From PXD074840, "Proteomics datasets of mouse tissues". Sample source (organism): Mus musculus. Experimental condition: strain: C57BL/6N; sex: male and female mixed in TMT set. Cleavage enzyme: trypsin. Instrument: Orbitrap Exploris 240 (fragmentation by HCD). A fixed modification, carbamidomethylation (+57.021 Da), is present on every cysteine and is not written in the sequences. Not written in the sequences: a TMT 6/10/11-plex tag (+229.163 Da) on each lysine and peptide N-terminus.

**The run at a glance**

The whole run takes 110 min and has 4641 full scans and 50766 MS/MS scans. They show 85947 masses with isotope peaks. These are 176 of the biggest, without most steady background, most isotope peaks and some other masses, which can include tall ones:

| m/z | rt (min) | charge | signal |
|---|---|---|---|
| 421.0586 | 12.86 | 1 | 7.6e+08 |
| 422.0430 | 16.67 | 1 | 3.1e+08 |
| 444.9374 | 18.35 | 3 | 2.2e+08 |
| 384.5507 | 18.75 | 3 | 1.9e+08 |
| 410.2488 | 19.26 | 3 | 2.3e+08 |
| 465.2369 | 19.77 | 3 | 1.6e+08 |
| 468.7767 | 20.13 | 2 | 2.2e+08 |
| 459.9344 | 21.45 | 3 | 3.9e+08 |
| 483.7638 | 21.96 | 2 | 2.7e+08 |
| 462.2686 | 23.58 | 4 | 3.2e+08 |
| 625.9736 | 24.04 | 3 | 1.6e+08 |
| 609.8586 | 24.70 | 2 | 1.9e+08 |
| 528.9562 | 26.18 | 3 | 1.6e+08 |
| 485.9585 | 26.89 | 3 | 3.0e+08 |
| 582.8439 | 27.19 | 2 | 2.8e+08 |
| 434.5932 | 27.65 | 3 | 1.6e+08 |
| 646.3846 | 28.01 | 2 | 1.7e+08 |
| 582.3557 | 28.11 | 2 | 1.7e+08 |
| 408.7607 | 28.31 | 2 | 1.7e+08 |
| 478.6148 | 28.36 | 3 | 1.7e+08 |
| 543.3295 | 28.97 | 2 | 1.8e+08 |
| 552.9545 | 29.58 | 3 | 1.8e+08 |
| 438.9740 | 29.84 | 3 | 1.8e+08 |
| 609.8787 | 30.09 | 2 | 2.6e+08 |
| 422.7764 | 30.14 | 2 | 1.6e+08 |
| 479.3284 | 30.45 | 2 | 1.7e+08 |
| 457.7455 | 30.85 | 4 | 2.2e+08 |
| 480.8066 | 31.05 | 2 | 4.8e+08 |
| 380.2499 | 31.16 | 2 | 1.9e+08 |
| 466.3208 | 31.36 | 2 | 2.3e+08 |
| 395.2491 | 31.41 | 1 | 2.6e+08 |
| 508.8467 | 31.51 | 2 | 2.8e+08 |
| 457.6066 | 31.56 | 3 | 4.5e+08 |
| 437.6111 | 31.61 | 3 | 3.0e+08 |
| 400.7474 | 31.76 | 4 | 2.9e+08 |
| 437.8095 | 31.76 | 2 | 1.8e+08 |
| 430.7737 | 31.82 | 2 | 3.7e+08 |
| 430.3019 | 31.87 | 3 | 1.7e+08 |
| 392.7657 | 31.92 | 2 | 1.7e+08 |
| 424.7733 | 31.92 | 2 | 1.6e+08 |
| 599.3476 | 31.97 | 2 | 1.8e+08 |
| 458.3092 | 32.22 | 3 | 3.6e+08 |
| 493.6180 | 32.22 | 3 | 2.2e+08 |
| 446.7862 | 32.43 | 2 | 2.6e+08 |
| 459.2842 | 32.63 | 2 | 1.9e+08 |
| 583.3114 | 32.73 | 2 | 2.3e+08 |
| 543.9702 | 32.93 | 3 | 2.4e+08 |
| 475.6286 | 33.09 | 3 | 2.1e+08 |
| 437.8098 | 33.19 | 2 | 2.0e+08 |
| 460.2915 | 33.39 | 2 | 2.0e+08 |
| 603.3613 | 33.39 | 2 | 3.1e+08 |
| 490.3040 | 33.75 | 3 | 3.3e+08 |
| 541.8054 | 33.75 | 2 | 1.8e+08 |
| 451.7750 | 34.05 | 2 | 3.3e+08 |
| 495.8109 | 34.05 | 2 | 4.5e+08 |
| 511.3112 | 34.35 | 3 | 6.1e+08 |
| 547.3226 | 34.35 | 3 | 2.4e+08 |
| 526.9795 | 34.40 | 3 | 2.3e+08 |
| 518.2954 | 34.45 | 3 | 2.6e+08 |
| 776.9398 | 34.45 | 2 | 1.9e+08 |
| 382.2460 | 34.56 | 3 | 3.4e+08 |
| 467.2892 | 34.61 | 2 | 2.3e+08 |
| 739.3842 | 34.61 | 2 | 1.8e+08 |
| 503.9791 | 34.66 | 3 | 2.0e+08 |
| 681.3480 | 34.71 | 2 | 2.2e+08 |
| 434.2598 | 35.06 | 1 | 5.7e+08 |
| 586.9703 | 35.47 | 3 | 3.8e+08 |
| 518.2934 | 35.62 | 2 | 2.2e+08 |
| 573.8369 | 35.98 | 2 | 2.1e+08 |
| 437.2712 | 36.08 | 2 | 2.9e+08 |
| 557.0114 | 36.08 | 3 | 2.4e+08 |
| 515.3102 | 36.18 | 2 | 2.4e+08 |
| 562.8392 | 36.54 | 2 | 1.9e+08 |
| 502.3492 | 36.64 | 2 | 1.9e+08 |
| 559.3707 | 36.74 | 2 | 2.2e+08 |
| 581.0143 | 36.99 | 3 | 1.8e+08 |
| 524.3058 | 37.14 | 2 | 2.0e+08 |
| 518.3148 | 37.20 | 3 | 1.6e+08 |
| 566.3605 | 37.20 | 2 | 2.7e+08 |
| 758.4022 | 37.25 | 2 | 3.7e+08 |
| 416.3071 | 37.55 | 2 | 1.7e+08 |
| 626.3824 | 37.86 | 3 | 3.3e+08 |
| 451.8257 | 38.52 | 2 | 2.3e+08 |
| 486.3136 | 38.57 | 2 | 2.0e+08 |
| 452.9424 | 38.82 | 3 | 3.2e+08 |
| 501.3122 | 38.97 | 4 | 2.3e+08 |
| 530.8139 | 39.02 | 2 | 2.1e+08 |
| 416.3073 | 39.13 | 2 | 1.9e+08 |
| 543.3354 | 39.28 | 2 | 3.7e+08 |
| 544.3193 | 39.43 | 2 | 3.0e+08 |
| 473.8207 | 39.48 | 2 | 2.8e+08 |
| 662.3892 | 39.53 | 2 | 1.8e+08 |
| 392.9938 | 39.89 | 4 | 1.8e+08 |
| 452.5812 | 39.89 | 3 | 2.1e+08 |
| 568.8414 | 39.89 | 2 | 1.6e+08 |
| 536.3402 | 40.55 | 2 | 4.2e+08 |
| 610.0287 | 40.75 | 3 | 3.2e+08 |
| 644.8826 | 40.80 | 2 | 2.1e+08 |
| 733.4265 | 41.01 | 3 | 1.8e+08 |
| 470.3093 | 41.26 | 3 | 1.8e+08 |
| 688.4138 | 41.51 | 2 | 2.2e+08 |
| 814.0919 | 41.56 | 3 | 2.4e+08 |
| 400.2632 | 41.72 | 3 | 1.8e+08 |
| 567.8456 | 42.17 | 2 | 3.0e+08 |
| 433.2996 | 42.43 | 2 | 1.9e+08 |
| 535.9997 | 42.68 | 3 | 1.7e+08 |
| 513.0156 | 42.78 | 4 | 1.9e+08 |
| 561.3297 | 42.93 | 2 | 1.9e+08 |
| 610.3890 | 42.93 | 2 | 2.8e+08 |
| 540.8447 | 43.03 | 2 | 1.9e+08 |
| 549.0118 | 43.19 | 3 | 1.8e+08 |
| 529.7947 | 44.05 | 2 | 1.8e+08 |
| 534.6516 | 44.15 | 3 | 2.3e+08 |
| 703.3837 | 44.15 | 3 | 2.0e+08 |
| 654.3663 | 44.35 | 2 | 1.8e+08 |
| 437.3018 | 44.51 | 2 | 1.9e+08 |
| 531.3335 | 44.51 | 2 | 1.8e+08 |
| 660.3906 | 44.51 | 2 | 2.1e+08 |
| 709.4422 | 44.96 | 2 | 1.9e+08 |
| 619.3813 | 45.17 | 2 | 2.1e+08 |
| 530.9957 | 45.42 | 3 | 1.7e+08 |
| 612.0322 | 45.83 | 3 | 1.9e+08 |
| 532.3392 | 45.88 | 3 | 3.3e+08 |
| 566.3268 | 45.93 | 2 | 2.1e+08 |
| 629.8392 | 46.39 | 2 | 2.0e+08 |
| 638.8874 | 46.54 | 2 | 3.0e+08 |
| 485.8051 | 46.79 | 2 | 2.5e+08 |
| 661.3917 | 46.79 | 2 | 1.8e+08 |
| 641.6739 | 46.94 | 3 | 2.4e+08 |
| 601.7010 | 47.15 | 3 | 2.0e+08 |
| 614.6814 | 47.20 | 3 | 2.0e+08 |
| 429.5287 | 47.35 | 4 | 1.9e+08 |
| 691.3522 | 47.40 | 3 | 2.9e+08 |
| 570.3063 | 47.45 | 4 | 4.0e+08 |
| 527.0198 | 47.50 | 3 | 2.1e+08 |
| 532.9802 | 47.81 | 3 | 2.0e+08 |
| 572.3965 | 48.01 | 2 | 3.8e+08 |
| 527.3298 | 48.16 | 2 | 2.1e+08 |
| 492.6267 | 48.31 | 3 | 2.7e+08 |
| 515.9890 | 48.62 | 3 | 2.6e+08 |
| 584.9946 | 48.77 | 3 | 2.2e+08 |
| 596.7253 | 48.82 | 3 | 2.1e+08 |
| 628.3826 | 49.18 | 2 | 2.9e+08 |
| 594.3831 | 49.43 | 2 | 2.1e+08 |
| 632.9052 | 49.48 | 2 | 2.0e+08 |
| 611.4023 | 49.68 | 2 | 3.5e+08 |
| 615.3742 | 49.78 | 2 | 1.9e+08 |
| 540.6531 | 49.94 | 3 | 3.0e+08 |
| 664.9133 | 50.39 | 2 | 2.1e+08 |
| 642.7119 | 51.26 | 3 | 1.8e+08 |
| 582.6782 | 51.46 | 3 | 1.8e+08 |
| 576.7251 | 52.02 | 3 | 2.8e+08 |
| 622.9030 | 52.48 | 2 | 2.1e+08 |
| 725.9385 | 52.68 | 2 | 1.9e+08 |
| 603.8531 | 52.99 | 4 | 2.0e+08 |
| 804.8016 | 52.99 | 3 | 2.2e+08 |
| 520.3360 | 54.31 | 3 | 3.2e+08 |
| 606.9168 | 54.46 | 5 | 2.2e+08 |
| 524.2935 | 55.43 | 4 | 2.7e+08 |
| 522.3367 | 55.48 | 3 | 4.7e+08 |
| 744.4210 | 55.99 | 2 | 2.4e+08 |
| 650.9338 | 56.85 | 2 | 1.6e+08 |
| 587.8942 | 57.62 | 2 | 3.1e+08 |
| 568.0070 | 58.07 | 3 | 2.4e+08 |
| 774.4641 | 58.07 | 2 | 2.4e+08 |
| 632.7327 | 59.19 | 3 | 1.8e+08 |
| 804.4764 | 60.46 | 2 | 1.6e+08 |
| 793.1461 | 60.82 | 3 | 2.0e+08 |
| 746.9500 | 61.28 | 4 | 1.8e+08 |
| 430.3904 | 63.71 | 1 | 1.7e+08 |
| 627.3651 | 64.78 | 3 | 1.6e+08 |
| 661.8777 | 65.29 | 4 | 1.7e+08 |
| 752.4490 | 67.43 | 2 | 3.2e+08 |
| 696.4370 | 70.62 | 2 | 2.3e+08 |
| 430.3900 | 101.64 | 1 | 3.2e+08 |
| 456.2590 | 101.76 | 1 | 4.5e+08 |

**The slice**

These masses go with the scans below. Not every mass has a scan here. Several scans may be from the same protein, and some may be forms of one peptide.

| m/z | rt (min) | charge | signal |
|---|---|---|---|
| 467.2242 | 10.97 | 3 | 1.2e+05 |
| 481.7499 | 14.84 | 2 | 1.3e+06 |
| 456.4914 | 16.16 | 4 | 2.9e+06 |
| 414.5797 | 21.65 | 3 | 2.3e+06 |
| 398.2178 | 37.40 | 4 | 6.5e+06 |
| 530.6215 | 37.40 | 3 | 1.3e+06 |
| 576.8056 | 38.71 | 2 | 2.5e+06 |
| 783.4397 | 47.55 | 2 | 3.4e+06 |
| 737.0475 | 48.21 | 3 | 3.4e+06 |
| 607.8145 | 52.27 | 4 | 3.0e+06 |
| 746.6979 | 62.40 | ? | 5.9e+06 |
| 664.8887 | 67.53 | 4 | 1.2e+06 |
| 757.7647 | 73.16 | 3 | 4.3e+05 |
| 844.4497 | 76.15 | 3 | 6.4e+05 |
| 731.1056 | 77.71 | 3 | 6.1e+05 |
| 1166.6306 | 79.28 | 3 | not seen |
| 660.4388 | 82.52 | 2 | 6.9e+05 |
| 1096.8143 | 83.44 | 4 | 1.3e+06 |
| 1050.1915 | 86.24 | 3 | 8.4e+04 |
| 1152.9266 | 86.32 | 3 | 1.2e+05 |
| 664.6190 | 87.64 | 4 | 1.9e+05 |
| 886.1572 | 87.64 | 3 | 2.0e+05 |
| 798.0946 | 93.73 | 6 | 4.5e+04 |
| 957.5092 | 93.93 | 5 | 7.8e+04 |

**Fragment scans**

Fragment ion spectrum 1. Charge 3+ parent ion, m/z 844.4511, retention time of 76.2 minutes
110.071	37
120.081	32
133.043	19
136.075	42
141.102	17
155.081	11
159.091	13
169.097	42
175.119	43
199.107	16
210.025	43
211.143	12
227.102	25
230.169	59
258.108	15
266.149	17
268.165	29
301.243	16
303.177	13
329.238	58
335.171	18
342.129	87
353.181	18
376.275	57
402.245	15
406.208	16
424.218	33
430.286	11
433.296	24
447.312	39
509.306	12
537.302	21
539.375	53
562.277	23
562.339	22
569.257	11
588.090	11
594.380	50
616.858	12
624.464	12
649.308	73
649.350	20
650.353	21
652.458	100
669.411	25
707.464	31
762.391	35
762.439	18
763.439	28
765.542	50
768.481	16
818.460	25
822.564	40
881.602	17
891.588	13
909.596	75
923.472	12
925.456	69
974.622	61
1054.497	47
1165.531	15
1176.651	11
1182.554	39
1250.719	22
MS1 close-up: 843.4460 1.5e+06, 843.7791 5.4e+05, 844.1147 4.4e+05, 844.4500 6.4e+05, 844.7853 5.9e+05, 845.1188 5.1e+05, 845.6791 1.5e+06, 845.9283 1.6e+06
Suggested sequence: VPLILGSPEDVQEYLSCVQR [secure, 99%]
Source protein: Fructose-1,6-bisphosphatase isozyme 2 (Fbp2, P70695)
Assignments:
652.46,b(4)
342.13,PED internal
909.60,b(7)
649.31,y(5)
925.46,y(7)
230.17,intact tag
329.24,b(1)
539.38,b(3)
765.54,b(5)
1054.50,y(8)
175.12,y(1)
136.08,Y immonium
822.56,b(6)
1182.55,y(9)
762.39,y(6)
227.10,PE internal
562.28,y(4)
1250.72,b(10)
133.04,C(cam) immonium
881.60,a(7)
301.24,a(1)
199.11,PE-28 internal
402.25,y(3)
258.11,QE internal
1165.53,y(9)-17
303.18,y(2)
891.59,b(7)-18
211.14,PL internal
624.46,a(4)
569.26,PEDVQ internal

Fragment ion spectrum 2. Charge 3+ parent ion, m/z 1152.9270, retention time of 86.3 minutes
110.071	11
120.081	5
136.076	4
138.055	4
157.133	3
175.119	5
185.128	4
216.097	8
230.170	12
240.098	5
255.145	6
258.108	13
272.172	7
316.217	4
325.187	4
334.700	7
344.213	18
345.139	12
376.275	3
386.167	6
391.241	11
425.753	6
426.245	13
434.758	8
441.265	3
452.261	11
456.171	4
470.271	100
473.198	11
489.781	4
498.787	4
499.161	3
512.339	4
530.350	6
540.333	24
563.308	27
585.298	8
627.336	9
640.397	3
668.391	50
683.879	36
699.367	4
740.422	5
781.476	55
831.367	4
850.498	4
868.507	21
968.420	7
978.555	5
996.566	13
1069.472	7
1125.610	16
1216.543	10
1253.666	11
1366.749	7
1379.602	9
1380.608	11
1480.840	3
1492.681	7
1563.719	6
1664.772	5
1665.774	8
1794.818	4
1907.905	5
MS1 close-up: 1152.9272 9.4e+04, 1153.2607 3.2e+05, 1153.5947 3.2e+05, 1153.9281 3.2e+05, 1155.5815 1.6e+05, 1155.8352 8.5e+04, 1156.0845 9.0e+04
Suggested sequence: NPVQISQEQLLALETALYFTHMDDPTPR [secure, 99%]
Source protein: Carbonic anhydrase 12 (Ca12, Q8CI85)
Assignments:
470.27,y(4)
781.48,b(5)
668.39,b(4)
540.33,b(3)
868.51,b(6)
344.21,b(1)
1125.61,b(8)
258.11,QE internal
996.57,b(7)
230.17,intact tag
345.14,SQE internal
1253.67,b(9)
110.07,H immonium
452.26,y(4)-18
473.20,SQEQ internal
1380.61,y(11) M+1
1216.54,y(10)
1379.60,y(11)
1665.77,y(14) M+1
216.10,SQ internal
585.30,y(5)
968.42,y(8)
1366.75,b(10)
1492.68,y(12)
272.17,y(2)
1069.47,y(9)
255.15,y(2)-17
1563.72,y(13)
386.17,QEQ internal
1664.77,y(14)
240.10,QE-18 internal
120.08,F immonium
175.12,y(1)
978.56,b(7)-18
185.13,LA internal
512.34,a(3)
136.08,Y immonium
325.19,PVQ internal
831.37,y(7)
850.50,b(6)-18
316.22,a(1)
157.13,LA-28 internal
441.27,b(2)
640.40,a(4)
499.16,HMDD internal

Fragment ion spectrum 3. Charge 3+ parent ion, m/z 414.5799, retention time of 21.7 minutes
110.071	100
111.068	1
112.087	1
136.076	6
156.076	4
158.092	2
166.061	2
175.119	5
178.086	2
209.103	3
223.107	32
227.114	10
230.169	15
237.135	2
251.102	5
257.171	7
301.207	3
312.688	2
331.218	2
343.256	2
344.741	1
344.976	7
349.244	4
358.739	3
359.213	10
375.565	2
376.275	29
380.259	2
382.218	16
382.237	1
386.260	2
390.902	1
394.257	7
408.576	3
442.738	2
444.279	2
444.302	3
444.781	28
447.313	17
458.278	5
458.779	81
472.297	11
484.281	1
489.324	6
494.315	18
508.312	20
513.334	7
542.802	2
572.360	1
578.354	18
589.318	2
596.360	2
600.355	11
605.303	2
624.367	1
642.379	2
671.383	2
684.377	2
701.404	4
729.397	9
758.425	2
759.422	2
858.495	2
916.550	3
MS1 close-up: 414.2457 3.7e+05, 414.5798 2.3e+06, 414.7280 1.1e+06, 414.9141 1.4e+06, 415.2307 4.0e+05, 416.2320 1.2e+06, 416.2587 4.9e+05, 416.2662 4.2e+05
Suggested sequence: KEAEVHA [favoured, 80%]
Source protein: Carbonic anhydrase 12 (Ca12, Q8CI85), if the peptide is right
Assignments:
110.07,H immonium
458.78,b(4)^2
508.31,b(5)^2
230.17,intact tag
227.11,y(2)
394.26,b(3)^2
358.74,b(2)^2
916.55,b(4)
408.58,precursor-18^3
209.10,y(2)-18
237.14,VH internal

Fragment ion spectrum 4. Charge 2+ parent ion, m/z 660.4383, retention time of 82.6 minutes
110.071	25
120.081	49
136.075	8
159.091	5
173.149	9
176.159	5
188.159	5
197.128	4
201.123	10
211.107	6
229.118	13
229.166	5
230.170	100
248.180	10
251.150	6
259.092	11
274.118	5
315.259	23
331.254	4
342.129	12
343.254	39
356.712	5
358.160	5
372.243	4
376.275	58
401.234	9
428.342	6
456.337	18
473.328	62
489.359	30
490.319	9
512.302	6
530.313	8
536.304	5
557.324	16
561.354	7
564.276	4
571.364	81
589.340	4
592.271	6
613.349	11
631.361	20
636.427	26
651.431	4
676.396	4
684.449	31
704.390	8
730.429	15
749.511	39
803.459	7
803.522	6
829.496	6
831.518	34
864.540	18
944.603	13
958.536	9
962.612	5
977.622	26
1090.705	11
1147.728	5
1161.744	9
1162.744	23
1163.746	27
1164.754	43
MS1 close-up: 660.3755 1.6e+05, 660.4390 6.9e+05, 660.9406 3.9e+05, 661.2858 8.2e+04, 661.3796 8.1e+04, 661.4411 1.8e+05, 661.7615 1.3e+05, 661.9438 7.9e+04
Suggested sequence: LLDLFLK [secure, 99%]
Source protein: Protein amnionless (Amn, Q99JB7)
Assignments:
230.17,intact tag
571.36,b(3)
376.28,y(1)
120.08,F immonium
343.25,b(1)
749.51,y(4)
831.52,b(5)
684.45,b(4)
489.36,y(2)
977.62,y(6)
636.43,y(3)
315.26,a(1)
864.54,y(5)
456.34,b(2)
944.60,b(6)
229.12,LD internal
201.12,LD-28 internal
803.52,a(5)
428.34,a(2)
651.43,precursor-18^2
Probable second peptide in the scan: AAGTTVVEVEEIVDIGSFAPEDIHIPK/5 at m/z 659.76, with b(2) 372.24, y(2) 473.33, b(4) 530.31, b(5) 631.36, b(6) 730.43, b(7) 829.50, b(8) 958.54

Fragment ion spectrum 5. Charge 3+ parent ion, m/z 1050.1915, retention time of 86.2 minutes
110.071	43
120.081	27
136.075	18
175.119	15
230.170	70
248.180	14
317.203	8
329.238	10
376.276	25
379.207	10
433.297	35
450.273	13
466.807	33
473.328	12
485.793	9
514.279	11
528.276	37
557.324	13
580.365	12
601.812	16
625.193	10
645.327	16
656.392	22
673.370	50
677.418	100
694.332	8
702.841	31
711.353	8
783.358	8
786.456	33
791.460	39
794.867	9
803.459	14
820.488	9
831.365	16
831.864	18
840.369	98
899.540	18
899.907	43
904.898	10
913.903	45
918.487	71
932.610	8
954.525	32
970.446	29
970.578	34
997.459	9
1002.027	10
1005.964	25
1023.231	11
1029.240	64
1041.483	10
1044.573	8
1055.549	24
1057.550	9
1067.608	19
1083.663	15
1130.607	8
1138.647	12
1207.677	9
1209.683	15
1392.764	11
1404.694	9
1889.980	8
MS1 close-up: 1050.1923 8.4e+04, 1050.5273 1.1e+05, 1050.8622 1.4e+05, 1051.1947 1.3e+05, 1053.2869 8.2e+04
Suggested sequence: VNNVFDHFSDCDFLAALYNPFGK [secure, 99%]
Source protein: Tumor necrosis factor alpha-induced protein 8 (Tnfaip8, Q921Z5)
Assignments:
677.42,y(4)
840.37,b(12)^2
918.49,b(6)
230.17,intact tag
913.90,b(13)^2
110.07,H immonium
791.46,y(5)
528.28,b(7)^2
433.30,y(2)
954.53,y(6)
702.84,b(10)^2
970.45,b(14)^2
120.08,F immonium
376.28,y(1)
1005.96,b(15)^2
1055.55,b(7)
656.39,b(4)
1067.61,y(7)
136.08,Y immonium
831.86,b(12)-17^2
601.81,b(8)^2
645.33,b(9)^2
831.37,b(12)-18^2
1209.68,y(9)
803.46,b(5)
557.32,b(3)
1138.65,y(8)
580.37,y(3)
1041.48,b(16)^2
904.90,b(13)-18^2
329.24,b(1)
997.46,b(15)-17^2
694.33,b(10)-17^2
Probable second peptide in the scan: SLQDIIAILGM[Oxidation]DELSEEDKLTVSR/3 at m/z 1050.57, with y(1) 175.12, b(4) 673.37, b(5) 786.46, b(6) 899.54, y(6) 932.61, b(7) 970.58, b(8) 1083.66

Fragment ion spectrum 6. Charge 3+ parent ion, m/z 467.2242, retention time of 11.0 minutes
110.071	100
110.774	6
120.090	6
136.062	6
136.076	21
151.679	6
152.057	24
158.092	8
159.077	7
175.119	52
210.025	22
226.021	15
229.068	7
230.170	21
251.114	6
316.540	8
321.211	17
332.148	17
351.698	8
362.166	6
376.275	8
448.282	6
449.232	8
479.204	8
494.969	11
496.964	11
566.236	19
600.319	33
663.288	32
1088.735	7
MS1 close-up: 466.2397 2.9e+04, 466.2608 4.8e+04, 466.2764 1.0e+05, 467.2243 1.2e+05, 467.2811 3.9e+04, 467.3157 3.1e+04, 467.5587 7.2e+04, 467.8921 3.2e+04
Suggested sequence: ESPGHPSCSGR [secure, 99%]
Source protein: Integrin beta-6 (Itgb6, Q9Z0T9)
Assignments:
110.07,H immonium
175.12,y(1)
600.32,b(4)
663.29,y(6)
230.17,intact tag
566.24,y(5)
332.15,y(6)^2
158.09,y(1)-17
479.20,y(4)

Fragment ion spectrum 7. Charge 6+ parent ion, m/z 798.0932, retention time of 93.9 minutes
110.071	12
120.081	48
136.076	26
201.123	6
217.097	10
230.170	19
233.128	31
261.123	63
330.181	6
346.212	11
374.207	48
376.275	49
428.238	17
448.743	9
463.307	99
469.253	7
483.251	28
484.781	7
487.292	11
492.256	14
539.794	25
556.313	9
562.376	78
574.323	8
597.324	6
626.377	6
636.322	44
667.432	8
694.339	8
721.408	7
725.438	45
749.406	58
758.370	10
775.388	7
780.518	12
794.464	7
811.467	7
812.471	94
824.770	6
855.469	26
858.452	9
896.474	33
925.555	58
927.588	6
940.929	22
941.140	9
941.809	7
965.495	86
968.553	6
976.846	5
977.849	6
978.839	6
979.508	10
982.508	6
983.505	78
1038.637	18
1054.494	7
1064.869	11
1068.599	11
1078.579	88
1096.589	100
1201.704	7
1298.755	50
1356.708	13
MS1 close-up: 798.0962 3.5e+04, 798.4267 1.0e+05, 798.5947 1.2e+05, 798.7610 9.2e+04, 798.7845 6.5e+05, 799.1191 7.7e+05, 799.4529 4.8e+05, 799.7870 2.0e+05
Suggested sequence: AMEVDERPTEQYSDIGGLDKQIQELVEAIVLPMNHK [probable, 90%]
Source protein: 26S proteasome regulatory subunit 6A (Psmc3, O88685)
Assignments:
376.28,y(1)
136.08,Y immonium
855.47,y(5)
940.93,b(14)^2
230.17,intact tag
428.24,y(5)^2
110.07,H immonium
758.37,b(11)^2
941.14,b(21)^3
694.34,b(10)^2
1054.49,b(17)^2
484.78,y(6)^2
775.39,b(5)
626.38,y(9)^2
968.55,y(6)
978.84,b(22)^3
Probable second peptide in the scan: TSSMIFSIPYIISYVSK/3 at m/z 798.78, with y(2) 463.31, y(3) 562.38, b(4) 636.32, y(4) 725.44, b(5) 749.41, y(5) 812.47, b(6) 896.47, y(6) 925.56, b(7) 983.51, y(7) 1038.64, b(8) 1096.59, y(8) 1201.70, y(9) 1298.76, b(10) 1356.71

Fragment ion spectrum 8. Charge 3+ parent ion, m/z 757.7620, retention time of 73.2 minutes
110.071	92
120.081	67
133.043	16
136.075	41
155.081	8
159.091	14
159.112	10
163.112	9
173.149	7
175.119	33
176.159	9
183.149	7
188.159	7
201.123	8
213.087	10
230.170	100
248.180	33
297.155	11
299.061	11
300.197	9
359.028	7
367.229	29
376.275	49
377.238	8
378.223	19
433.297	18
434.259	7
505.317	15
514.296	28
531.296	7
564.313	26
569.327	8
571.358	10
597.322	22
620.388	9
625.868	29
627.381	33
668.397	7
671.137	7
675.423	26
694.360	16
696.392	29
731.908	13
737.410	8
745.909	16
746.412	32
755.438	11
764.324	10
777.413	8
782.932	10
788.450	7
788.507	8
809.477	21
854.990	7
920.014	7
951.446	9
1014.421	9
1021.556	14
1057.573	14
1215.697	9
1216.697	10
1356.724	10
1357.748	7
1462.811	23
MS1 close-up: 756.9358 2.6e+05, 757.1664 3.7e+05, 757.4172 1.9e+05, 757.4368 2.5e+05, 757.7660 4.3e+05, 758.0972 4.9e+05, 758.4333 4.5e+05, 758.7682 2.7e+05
Suggested sequence: FGYVLPDITKDELFR [secure, 99%]
Source protein: Large ribosomal subunit protein uL15m (Mrpl15, Q9CPR5)
Assignments:
230.17,intact tag
120.08,F immonium
136.08,Y immonium
175.12,y(1)
696.39,b(4)
625.87,y(8)^2
564.31,y(4)
1462.81,y(10)
597.32,b(3)
809.48,b(5)
1021.56,b(7)
731.91,y(10)^2
569.33,y(7)^2
377.24,b(1)
668.40,a(4)
434.26,b(2)
788.45,y(11)^2

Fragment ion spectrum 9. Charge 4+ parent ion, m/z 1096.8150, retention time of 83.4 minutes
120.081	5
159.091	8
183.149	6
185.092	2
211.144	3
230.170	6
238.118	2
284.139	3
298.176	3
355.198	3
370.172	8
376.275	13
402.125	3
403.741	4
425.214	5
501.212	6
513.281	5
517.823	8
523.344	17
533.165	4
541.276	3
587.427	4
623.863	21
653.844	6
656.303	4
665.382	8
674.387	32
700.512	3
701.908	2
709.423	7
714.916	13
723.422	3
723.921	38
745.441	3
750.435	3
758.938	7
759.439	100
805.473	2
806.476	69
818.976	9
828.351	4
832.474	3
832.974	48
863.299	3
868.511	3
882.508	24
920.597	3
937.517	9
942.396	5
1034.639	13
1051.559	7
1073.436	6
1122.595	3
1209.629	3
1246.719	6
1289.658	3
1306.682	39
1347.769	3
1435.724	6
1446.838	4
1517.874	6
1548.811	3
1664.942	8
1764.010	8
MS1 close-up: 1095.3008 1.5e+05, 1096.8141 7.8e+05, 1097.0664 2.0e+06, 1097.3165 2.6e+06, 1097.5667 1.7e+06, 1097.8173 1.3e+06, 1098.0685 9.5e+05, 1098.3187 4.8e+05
Suggested sequence: unknown

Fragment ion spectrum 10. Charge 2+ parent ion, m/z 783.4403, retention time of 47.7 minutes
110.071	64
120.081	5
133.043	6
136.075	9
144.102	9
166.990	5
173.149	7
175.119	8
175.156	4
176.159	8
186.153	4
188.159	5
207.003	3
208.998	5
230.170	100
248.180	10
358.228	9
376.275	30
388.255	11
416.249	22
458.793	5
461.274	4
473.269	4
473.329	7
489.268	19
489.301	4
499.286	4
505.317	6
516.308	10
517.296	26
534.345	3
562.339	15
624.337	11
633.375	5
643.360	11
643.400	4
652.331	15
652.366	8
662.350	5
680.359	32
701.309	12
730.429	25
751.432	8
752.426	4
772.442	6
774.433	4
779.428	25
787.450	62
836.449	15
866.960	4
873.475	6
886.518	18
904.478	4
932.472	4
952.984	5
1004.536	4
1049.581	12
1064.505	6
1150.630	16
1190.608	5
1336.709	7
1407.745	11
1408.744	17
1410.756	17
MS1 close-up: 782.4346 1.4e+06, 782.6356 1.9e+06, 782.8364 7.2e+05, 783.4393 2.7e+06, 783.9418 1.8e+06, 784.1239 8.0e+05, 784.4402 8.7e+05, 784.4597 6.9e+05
Suggested sequence: WTYVGPAGEK [secure, 99%]
Source protein: Carbonic anhydrase 12 (Ca12, Q8CI85)
Assignments:
230.17,intact tag
787.45,y(6)
680.36,b(3)
376.28,y(1)
517.30,b(2)
779.43,b(4)
730.43,y(5)
416.25,b(1)
886.52,y(7)
1150.63,y(9)
562.34,y(3)
836.45,b(5)
1049.58,y(8)
388.26,a(1)
136.08,Y immonium
652.37,a(3)
751.43,a(4)
505.32,y(2)
662.35,b(3)-18
1190.61,b(9)
633.38,y(4)
489.30,a(2)
499.29,b(2)-18
774.43,precursor-18^2
1004.54,b(7)

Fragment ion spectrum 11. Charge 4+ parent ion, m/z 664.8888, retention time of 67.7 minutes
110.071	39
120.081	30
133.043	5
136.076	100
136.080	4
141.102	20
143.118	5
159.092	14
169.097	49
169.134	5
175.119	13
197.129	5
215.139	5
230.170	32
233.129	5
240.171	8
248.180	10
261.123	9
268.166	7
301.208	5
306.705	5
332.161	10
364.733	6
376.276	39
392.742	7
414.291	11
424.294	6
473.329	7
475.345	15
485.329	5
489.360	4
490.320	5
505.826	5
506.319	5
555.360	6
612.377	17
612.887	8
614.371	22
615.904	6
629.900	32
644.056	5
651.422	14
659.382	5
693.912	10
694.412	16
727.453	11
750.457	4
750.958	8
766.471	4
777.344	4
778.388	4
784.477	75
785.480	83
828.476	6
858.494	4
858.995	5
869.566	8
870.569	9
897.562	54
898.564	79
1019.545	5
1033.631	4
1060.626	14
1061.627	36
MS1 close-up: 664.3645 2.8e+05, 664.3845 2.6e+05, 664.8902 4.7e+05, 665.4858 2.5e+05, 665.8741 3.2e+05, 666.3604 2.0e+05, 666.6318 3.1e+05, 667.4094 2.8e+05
Suggested sequence: KIFYVNYLSELSEHVK [secure, 99%]
Source protein: Rho GTPase-activating protein 1 (Arhgap1, Q5FWK3)
Assignments:
136.08,Y immonium
376.28,y(1)
110.07,H immonium
230.17,intact tag
120.08,F immonium
612.38,b(6)^2
694.41,b(7)^2 M+1
475.35,y(2)
693.91,b(7)^2
750.96,b(8)^2 M+1
424.29,b(3)^2
828.48,y(5)
555.36,b(5)^2
859.00,b(10)^2 M+1
306.71,y(3)^2
505.83,b(4)^2
750.46,b(8)^2
858.49,b(10)^2

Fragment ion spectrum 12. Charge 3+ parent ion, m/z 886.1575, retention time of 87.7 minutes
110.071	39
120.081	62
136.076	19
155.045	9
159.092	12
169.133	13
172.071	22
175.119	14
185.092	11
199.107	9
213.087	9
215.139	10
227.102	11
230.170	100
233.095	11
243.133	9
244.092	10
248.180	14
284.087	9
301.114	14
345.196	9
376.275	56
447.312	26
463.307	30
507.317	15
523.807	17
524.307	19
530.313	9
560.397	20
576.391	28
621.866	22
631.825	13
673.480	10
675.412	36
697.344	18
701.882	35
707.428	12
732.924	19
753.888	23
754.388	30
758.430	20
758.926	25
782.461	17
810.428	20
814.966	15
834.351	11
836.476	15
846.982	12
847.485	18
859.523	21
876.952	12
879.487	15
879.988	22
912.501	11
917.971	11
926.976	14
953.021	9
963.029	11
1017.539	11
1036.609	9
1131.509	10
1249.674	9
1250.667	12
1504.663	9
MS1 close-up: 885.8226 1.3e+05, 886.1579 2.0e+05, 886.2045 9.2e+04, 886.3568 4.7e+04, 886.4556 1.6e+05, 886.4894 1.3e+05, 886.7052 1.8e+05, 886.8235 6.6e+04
Suggested sequence: DMENDKAMLIMTMLLAK via the M+1 peak [secure, 99%]
Source protein: BH3-interacting domain death agonist (Bid, P70444)
Assignments:
230.17,intact tag
376.28,y(1)
754.39,b(9)^2 M+1
447.31,y(2)
753.89,b(9)^2
810.43,b(10)^2
560.40,y(3)
732.92,y(11)^2
697.34,b(8)^2
631.83,b(7)^2
834.35,b(5)
673.48,y(4)
345.20,b(1)
1036.61,y(7)

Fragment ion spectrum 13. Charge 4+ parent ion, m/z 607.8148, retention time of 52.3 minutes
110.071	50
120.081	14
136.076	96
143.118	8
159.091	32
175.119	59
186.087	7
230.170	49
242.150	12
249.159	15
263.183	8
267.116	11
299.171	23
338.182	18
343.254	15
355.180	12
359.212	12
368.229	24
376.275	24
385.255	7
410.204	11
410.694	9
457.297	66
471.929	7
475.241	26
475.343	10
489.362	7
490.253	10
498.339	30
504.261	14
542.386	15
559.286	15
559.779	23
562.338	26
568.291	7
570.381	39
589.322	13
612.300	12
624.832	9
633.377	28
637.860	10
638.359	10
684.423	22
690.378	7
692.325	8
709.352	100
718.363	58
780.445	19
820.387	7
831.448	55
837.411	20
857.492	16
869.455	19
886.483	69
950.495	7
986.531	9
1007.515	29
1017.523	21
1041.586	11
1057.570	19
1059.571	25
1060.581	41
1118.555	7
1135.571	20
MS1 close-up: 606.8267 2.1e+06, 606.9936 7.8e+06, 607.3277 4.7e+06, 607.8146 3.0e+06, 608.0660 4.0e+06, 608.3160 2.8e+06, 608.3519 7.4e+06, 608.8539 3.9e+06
Suggested sequence: LNLNSDMYIQGLQPHHYR [secure, 99%]
Source protein: Carbonic anhydrase 12 (Ca12, Q8CI85)
Assignments:
709.35,y(5)
136.08,Y immonium
886.48,b(6)
457.30,b(2)
175.12,y(1)
110.07,H immonium
230.17,intact tag
570.38,b(3)
1007.52,y(8)
475.24,y(3)
559.78,y(9)-17^2
299.17,IQG internal
684.42,b(4)
1017.52,b(7)
837.41,y(6)
1135.57,y(9)
869.46,b(6)-17
338.18,y(2)
542.39,a(3)
343.25,b(1)
504.26,y(8)^2
242.15,IQ internal
612.30,y(4)
355.18,y(5)^2
624.83,y(10)^2
410.69,y(6)-17^2
692.33,y(5)-17
1118.56,y(9)-17
186.09,QG internal
950.50,y(7)
820.39,y(6)-17
568.29,y(9)^2

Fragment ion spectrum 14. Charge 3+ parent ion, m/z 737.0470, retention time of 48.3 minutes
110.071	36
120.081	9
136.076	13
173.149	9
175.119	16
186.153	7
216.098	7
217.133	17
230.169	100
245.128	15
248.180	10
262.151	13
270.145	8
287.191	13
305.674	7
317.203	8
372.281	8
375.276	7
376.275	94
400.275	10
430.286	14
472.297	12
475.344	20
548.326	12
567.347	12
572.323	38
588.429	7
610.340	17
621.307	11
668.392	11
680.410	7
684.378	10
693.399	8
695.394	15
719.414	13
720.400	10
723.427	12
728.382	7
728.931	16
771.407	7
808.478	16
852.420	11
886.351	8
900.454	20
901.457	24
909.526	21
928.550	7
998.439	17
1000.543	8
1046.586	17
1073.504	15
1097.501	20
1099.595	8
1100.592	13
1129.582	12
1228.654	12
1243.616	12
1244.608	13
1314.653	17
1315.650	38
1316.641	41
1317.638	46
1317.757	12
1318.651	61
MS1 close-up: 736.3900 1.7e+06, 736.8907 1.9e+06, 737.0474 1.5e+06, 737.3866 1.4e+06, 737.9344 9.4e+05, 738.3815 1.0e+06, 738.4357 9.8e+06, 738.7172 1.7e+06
Suggested sequence: IEPDSESQEEIIHNIAR [probable, 90%]
Source protein: BH3-interacting domain death agonist (Bid, P70444)
Assignments:
230.17,intact tag
110.07,H immonium
900.45,b(6)
610.34,y(5)
175.12,y(1)
723.43,y(6)
472.30,b(2)
684.38,b(4)
305.67,y(5)^2
771.41,b(5)

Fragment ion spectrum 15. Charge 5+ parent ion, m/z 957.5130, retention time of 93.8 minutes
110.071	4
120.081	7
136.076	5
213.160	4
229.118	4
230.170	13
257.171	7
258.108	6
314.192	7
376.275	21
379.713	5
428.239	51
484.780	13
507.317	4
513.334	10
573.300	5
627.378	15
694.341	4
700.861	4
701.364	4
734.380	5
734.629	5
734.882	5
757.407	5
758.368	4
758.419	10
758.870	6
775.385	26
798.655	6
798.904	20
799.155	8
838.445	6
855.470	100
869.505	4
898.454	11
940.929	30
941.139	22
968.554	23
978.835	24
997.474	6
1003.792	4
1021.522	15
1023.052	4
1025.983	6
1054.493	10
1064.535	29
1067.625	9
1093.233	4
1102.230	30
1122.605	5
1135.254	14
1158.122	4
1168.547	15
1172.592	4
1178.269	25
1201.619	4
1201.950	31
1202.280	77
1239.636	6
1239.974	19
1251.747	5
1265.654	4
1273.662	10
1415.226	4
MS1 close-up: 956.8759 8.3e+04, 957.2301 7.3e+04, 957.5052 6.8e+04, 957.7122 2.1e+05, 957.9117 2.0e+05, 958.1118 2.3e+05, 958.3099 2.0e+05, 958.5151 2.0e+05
The same neutral mass as scan 7, in a different charge state and at about the same time. Shared peaks include scan 7's b(17)^2, b(21)^3, b(22)^3, y(1), y(5), y(5)^2, y(6) and y(6)^2.
Suggested sequence: AMEVDERPTEQYSDIGGLDKQIQELVEAIVLPMNHK [secure, 99%]
Source protein: 26S proteasome regulatory subunit 6A (Psmc3, O88685)
Assignments:
855.47,y(5)
1202.28,b(28)^3 M+1
428.24,y(5)^2
1201.95,b(28)^3
940.93,b(14)^2
1102.23,b(25)^3
1064.54,b(24)^3
775.39,b(5)
1178.27,b(27)^3
978.84,b(22)^3
968.55,y(6)
941.14,b(21)^3
376.28,y(1)
1239.97,b(29)^3 M+1
627.38,y(3)
1168.55,b(19)^2
1021.52,b(23)^3
1135.25,b(26)^3
230.17,intact tag
484.78,y(6)^2
898.45,b(20)^3
758.42,y(4)
513.33,y(2)
1054.49,b(17)^2
1067.63,y(7)
314.19,y(3)^2
257.17,y(2)^2
258.11,EQ internal
1239.64,b(29)^3
997.47,b(15)^2
1025.98,b(16)^2
758.87,b(11)^2 M+1
838.45,y(5)-17
136.08,Y immonium
1251.75,y(9)
379.71,y(4)^2
229.12,EV internal
110.07,H immonium
694.34,b(10)^2
213.16,LV internal
758.37,b(11)^2

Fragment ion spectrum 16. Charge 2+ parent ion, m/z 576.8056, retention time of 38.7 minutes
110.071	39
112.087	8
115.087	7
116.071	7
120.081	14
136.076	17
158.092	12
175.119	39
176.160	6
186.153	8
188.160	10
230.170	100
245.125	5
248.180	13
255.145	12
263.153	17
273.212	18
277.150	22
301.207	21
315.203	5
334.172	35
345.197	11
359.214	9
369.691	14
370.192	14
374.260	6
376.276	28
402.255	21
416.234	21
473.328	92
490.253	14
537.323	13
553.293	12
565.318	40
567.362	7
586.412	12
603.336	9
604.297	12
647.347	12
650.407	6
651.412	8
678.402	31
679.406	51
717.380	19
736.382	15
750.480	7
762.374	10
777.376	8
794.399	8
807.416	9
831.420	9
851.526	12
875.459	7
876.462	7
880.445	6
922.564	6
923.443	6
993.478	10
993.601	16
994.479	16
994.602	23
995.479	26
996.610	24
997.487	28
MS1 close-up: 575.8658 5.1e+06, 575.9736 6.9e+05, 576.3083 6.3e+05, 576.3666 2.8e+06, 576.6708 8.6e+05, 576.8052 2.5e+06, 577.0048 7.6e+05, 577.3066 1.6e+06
Suggested sequence: EMINNFR [probable, 90%]
Source protein: Carbonic anhydrase 12 (Ca12, Q8CI85)
Assignments:
230.17,intact tag
175.12,y(1)
717.38,b(4)
120.08,F immonium
490.25,b(2)
158.09,y(1)-17
359.21,b(1)
831.42,b(5)
603.34,b(3)
777.38,y(6)-17
112.09,R-17 immonium
794.40,y(6)

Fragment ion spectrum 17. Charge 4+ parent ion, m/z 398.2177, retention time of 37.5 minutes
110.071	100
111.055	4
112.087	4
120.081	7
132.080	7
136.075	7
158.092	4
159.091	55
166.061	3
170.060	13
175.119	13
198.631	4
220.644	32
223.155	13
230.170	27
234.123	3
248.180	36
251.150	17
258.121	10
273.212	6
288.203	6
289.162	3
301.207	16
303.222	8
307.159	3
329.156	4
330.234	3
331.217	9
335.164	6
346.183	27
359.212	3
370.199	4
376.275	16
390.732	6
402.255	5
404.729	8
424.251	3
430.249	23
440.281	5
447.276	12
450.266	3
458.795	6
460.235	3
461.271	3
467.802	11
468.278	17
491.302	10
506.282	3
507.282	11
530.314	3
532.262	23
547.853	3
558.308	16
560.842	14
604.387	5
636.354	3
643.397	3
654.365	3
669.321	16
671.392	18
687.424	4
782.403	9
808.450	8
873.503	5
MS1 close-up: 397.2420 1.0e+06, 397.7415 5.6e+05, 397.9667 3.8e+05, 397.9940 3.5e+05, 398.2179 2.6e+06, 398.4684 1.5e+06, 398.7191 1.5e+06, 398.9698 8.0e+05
Suggested sequence: AEQLHLHWGNR [secure, 99%]
Source protein: Carbonic anhydrase 12 (Ca12, Q8CI85)
Assignments:
110.07,H immonium
159.09,W immonium
346.18,y(3)
230.17,intact tag
430.25,b(2)
532.26,y(4)
671.39,b(4)
251.15,LH internal
669.32,y(5)
558.31,b(3)
301.21,b(1)
175.12,y(1)
223.16,LH-28 internal
258.12,y(4)-17^2
782.40,y(6)
404.73,b(5)^2
808.45,b(5)
273.21,a(1)
335.16,y(5)^2
402.26,a(2)
158.09,y(1)-17
329.16,y(3)-17
112.09,R-17 immonium
461.27,b(6)^2
530.31,a(3)
289.16,y(2)
307.16,y(7)^3
643.40,a(4)
654.37,b(4)-17
460.24,y(7)^2

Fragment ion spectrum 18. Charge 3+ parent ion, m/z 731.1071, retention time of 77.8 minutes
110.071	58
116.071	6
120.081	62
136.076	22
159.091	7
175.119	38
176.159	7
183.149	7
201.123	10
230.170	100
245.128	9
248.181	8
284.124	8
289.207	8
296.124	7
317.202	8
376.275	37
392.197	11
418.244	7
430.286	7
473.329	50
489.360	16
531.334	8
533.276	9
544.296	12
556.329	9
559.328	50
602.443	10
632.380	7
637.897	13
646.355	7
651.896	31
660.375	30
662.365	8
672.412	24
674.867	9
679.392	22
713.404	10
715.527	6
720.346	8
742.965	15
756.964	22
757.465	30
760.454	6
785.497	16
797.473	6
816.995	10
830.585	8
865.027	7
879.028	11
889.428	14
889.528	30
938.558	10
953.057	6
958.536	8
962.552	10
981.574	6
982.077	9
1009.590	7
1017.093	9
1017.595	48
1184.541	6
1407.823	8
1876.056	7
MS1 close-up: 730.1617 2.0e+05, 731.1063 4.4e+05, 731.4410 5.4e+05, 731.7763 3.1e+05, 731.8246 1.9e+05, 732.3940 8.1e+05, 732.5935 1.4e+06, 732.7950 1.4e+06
Suggested sequence: SLEILCKPIPFFLR [secure, 99%]
Source protein: Large ribosomal subunit protein uL15m (Mrpl15, Q9CPR5)
Assignments:
230.17,intact tag
120.08,F immonium
559.33,b(3)
175.12,y(1)
651.90,b(7)^2
757.47,b(9)^2 M+1
889.53,y(7)
672.41,b(4)
756.96,b(9)^2
679.39,y(5)
785.50,b(5)
879.03,b(11)^2
392.20,PFF internal
817.00,y(11)^2
317.20,b(1)
289.21,a(1)
531.33,a(3)
662.37,y(5)-17
430.29,b(2)
418.24,y(3)-17
760.45,y(10)^2

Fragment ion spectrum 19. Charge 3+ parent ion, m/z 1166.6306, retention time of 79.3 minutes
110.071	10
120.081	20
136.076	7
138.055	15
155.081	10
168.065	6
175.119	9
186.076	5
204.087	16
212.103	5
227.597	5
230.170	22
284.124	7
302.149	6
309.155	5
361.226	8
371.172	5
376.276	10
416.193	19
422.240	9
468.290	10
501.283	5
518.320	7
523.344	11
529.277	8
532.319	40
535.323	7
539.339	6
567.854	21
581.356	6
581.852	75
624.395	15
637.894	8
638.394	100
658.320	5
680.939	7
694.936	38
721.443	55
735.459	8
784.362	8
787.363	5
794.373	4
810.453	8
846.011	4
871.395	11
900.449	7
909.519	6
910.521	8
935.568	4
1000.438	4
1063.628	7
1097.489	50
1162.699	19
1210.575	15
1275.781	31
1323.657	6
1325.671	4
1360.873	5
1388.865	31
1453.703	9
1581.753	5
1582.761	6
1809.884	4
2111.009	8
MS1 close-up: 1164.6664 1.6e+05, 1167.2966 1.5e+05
Suggested sequence: YKGQQVLIPGFNIEELLPESPGEYYR [secure, 99%]
Source protein: Carbonic anhydrase 12 (Ca12, Q8CI85)
Assignments:
638.39,b(7)^2
581.85,b(6)^2
1097.49,y(9)
532.32,b(5)^2
694.94,b(8)^2
1388.87,b(8)
1275.78,b(7)
230.17,intact tag
120.08,F immonium
1162.70,b(6)
416.19,PGFN internal
1210.58,y(10)
871.40,y(7)
468.29,b(4)^2
155.08,PG internal
175.12,y(1)
784.36,y(6)
529.28,PGFNI internal
136.08,Y immonium
284.12,PGE internal
1063.63,b(5)
1323.66,y(11)
302.15,PGF internal
1582.76,y(13) M+1
658.32,PGFNIE internal
1360.87,a(8)
1581.75,y(13)
935.57,b(4)
1000.44,y(8)

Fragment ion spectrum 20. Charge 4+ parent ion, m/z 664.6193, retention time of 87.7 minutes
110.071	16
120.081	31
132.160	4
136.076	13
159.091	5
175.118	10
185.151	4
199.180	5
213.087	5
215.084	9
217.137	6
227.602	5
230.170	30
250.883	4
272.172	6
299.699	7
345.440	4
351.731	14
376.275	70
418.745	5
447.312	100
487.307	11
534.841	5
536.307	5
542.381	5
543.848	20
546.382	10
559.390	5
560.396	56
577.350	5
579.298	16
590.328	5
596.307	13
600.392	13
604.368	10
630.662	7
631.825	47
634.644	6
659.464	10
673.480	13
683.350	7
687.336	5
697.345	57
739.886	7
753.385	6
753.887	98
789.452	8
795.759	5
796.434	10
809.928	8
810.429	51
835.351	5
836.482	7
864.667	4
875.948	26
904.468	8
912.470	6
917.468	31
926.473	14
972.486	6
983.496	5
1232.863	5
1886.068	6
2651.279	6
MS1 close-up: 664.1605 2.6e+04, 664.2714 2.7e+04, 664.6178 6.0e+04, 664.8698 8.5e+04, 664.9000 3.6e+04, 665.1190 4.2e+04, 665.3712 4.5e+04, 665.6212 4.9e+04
Suggested sequence: DMENDKAMLIMTMLLAK [secure, 99%]
Source protein: BH3-interacting domain death agonist (Bid, P70444)
Assignments:
447.31,y(2)
753.89,b(9)^2
376.28,y(1)
697.35,b(8)^2
560.40,y(3)
810.43,b(10)^2
631.83,b(7)^2
917.47,b(12)-18^2
230.17,intact tag
875.95,b(11)^2
926.47,b(12)^2
596.31,b(6)^2
673.48,y(4)
542.38,y(3)-18

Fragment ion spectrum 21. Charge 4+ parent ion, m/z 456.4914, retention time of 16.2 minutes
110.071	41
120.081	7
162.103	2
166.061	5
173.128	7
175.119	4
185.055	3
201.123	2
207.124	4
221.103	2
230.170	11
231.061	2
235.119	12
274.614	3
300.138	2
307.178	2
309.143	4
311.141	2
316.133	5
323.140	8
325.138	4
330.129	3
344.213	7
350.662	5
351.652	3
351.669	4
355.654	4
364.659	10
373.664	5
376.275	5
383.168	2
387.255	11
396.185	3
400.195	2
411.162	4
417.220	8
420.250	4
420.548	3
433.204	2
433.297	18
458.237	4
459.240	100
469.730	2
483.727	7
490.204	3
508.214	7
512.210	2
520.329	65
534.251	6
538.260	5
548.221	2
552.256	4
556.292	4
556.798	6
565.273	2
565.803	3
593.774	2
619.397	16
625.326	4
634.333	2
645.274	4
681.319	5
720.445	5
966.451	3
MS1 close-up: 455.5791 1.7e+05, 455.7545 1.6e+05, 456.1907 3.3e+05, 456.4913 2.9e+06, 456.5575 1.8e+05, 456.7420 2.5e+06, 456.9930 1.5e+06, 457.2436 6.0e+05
Suggested sequence: NDPHGSEHTVSGK [secure, 99%]
Source protein: Carbonic anhydrase 12 (Ca12, Q8CI85)
Assignments:
459.24,b(2)
520.33,y(3)
110.07,H immonium
433.30,y(2)
619.40,y(4)
235.12,PH internal
230.17,intact tag
344.21,b(1)
173.13,TV-28 internal
483.73,b(7)^2
508.21,PHGSE internal
556.80,y(9)-18^2
376.28,y(1)
720.45,y(5)
411.16,HGSE internal
556.29,b(3)
207.12,PH-28 internal
552.26,b(8)^2
645.27,PHGSEH internal
625.33,y(10)-18^2
420.25,y(6)-18^2
565.80,y(9)^2
966.45,b(7)
634.33,y(10)^2
201.12,TV internal
593.77,b(9)-18^2

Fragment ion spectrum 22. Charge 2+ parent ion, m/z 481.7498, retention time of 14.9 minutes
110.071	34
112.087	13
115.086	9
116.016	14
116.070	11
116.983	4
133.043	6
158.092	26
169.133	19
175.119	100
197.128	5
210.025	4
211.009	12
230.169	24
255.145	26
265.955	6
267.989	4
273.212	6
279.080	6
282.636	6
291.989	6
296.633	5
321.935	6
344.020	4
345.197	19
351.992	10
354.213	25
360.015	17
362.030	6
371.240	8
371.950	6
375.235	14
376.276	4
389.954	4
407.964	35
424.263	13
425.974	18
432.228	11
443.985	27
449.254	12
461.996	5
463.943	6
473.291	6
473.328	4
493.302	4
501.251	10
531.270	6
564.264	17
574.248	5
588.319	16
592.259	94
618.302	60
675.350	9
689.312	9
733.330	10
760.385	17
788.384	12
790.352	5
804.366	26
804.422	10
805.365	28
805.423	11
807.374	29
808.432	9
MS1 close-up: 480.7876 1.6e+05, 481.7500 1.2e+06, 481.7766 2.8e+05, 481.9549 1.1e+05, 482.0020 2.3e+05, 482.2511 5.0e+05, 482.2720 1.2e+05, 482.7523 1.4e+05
Suggested sequence: no reliable match

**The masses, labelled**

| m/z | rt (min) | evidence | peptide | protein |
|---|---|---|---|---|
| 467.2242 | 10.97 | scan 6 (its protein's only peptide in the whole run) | ESPGHPSCSGR | Itgb6 (rests on one peptide) |
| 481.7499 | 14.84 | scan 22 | not assigned | - |
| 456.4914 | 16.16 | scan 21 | NDPHGSEHTVSGK | Ca12 |
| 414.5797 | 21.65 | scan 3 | KEAEVHA (uncertain) | Ca12, if the peptide is right |
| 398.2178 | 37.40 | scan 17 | AEQLHLHWGNR | Ca12 |
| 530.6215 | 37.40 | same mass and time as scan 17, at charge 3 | AEQLHLHWGNR | Ca12 |
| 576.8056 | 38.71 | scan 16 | EMINNFR | Ca12 |
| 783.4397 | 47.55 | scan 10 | WTYVGPAGEK | Ca12 |
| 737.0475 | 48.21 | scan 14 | IEPDSESQEEIIHNIAR | Bid |
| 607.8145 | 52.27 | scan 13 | LNLNSDMYIQGLQPHHYR | Ca12 |
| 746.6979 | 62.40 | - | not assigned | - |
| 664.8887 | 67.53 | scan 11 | KIFYVNYLSELSEHVK | Arhgap1 |
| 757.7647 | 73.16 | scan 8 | FGYVLPDITKDELFR | Mrpl15 |
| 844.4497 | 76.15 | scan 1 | VPLILGSPEDVQEYLSCVQR | Fbp2 |
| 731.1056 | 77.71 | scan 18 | SLEILCKPIPFFLR | Mrpl15 |
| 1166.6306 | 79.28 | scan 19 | YKGQQVLIPGFNIEELLPESPGEYYR | Ca12 |
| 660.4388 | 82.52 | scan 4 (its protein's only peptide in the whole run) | LLDLFLK | Amn (rests on one peptide) |
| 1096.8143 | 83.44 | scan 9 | not assigned | - |
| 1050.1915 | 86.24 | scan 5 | VNNVFDHFSDCDFLAALYNPFGK | Tnfaip8 |
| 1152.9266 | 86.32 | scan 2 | NPVQISQEQLLALETALYFTHMDDPTPR | Ca12 |
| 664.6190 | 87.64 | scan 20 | DMENDKAMLIMTMLLAK | Bid |
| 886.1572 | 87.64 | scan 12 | DMENDKAMLIMTMLLAK via the M+1 peak | Bid |
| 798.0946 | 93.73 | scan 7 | AMEVDERPTEQYSDIGGLDKQIQELVEAIVLPMNHK | Psmc3 |
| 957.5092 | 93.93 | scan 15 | AMEVDERPTEQYSDIGGLDKQIQELVEAIVLPMNHK | Psmc3 |

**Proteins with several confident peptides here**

- Scans 2, 10, 13, 16, 17, 19 and 21: 7 peptides of Carbonic anhydrase 12 (Ca12, Q8CI85). These scans cover residues 32-41, 98-139, 196-221 and 242-276 of its 354 residues. Scan 3 may belong here too.
- Scans 8 and 18: 2 peptides of Large ribosomal subunit protein uL15m (Mrpl15, Q9CPR5). These scans cover residues 182-195 and 239-253 of its 295 residues.
- Scans 12, 14 and 20: 2 peptides of BH3-interacting domain death agonist (Bid, P70444). These scans cover residues 72-88 and 141-157 of its 195 residues.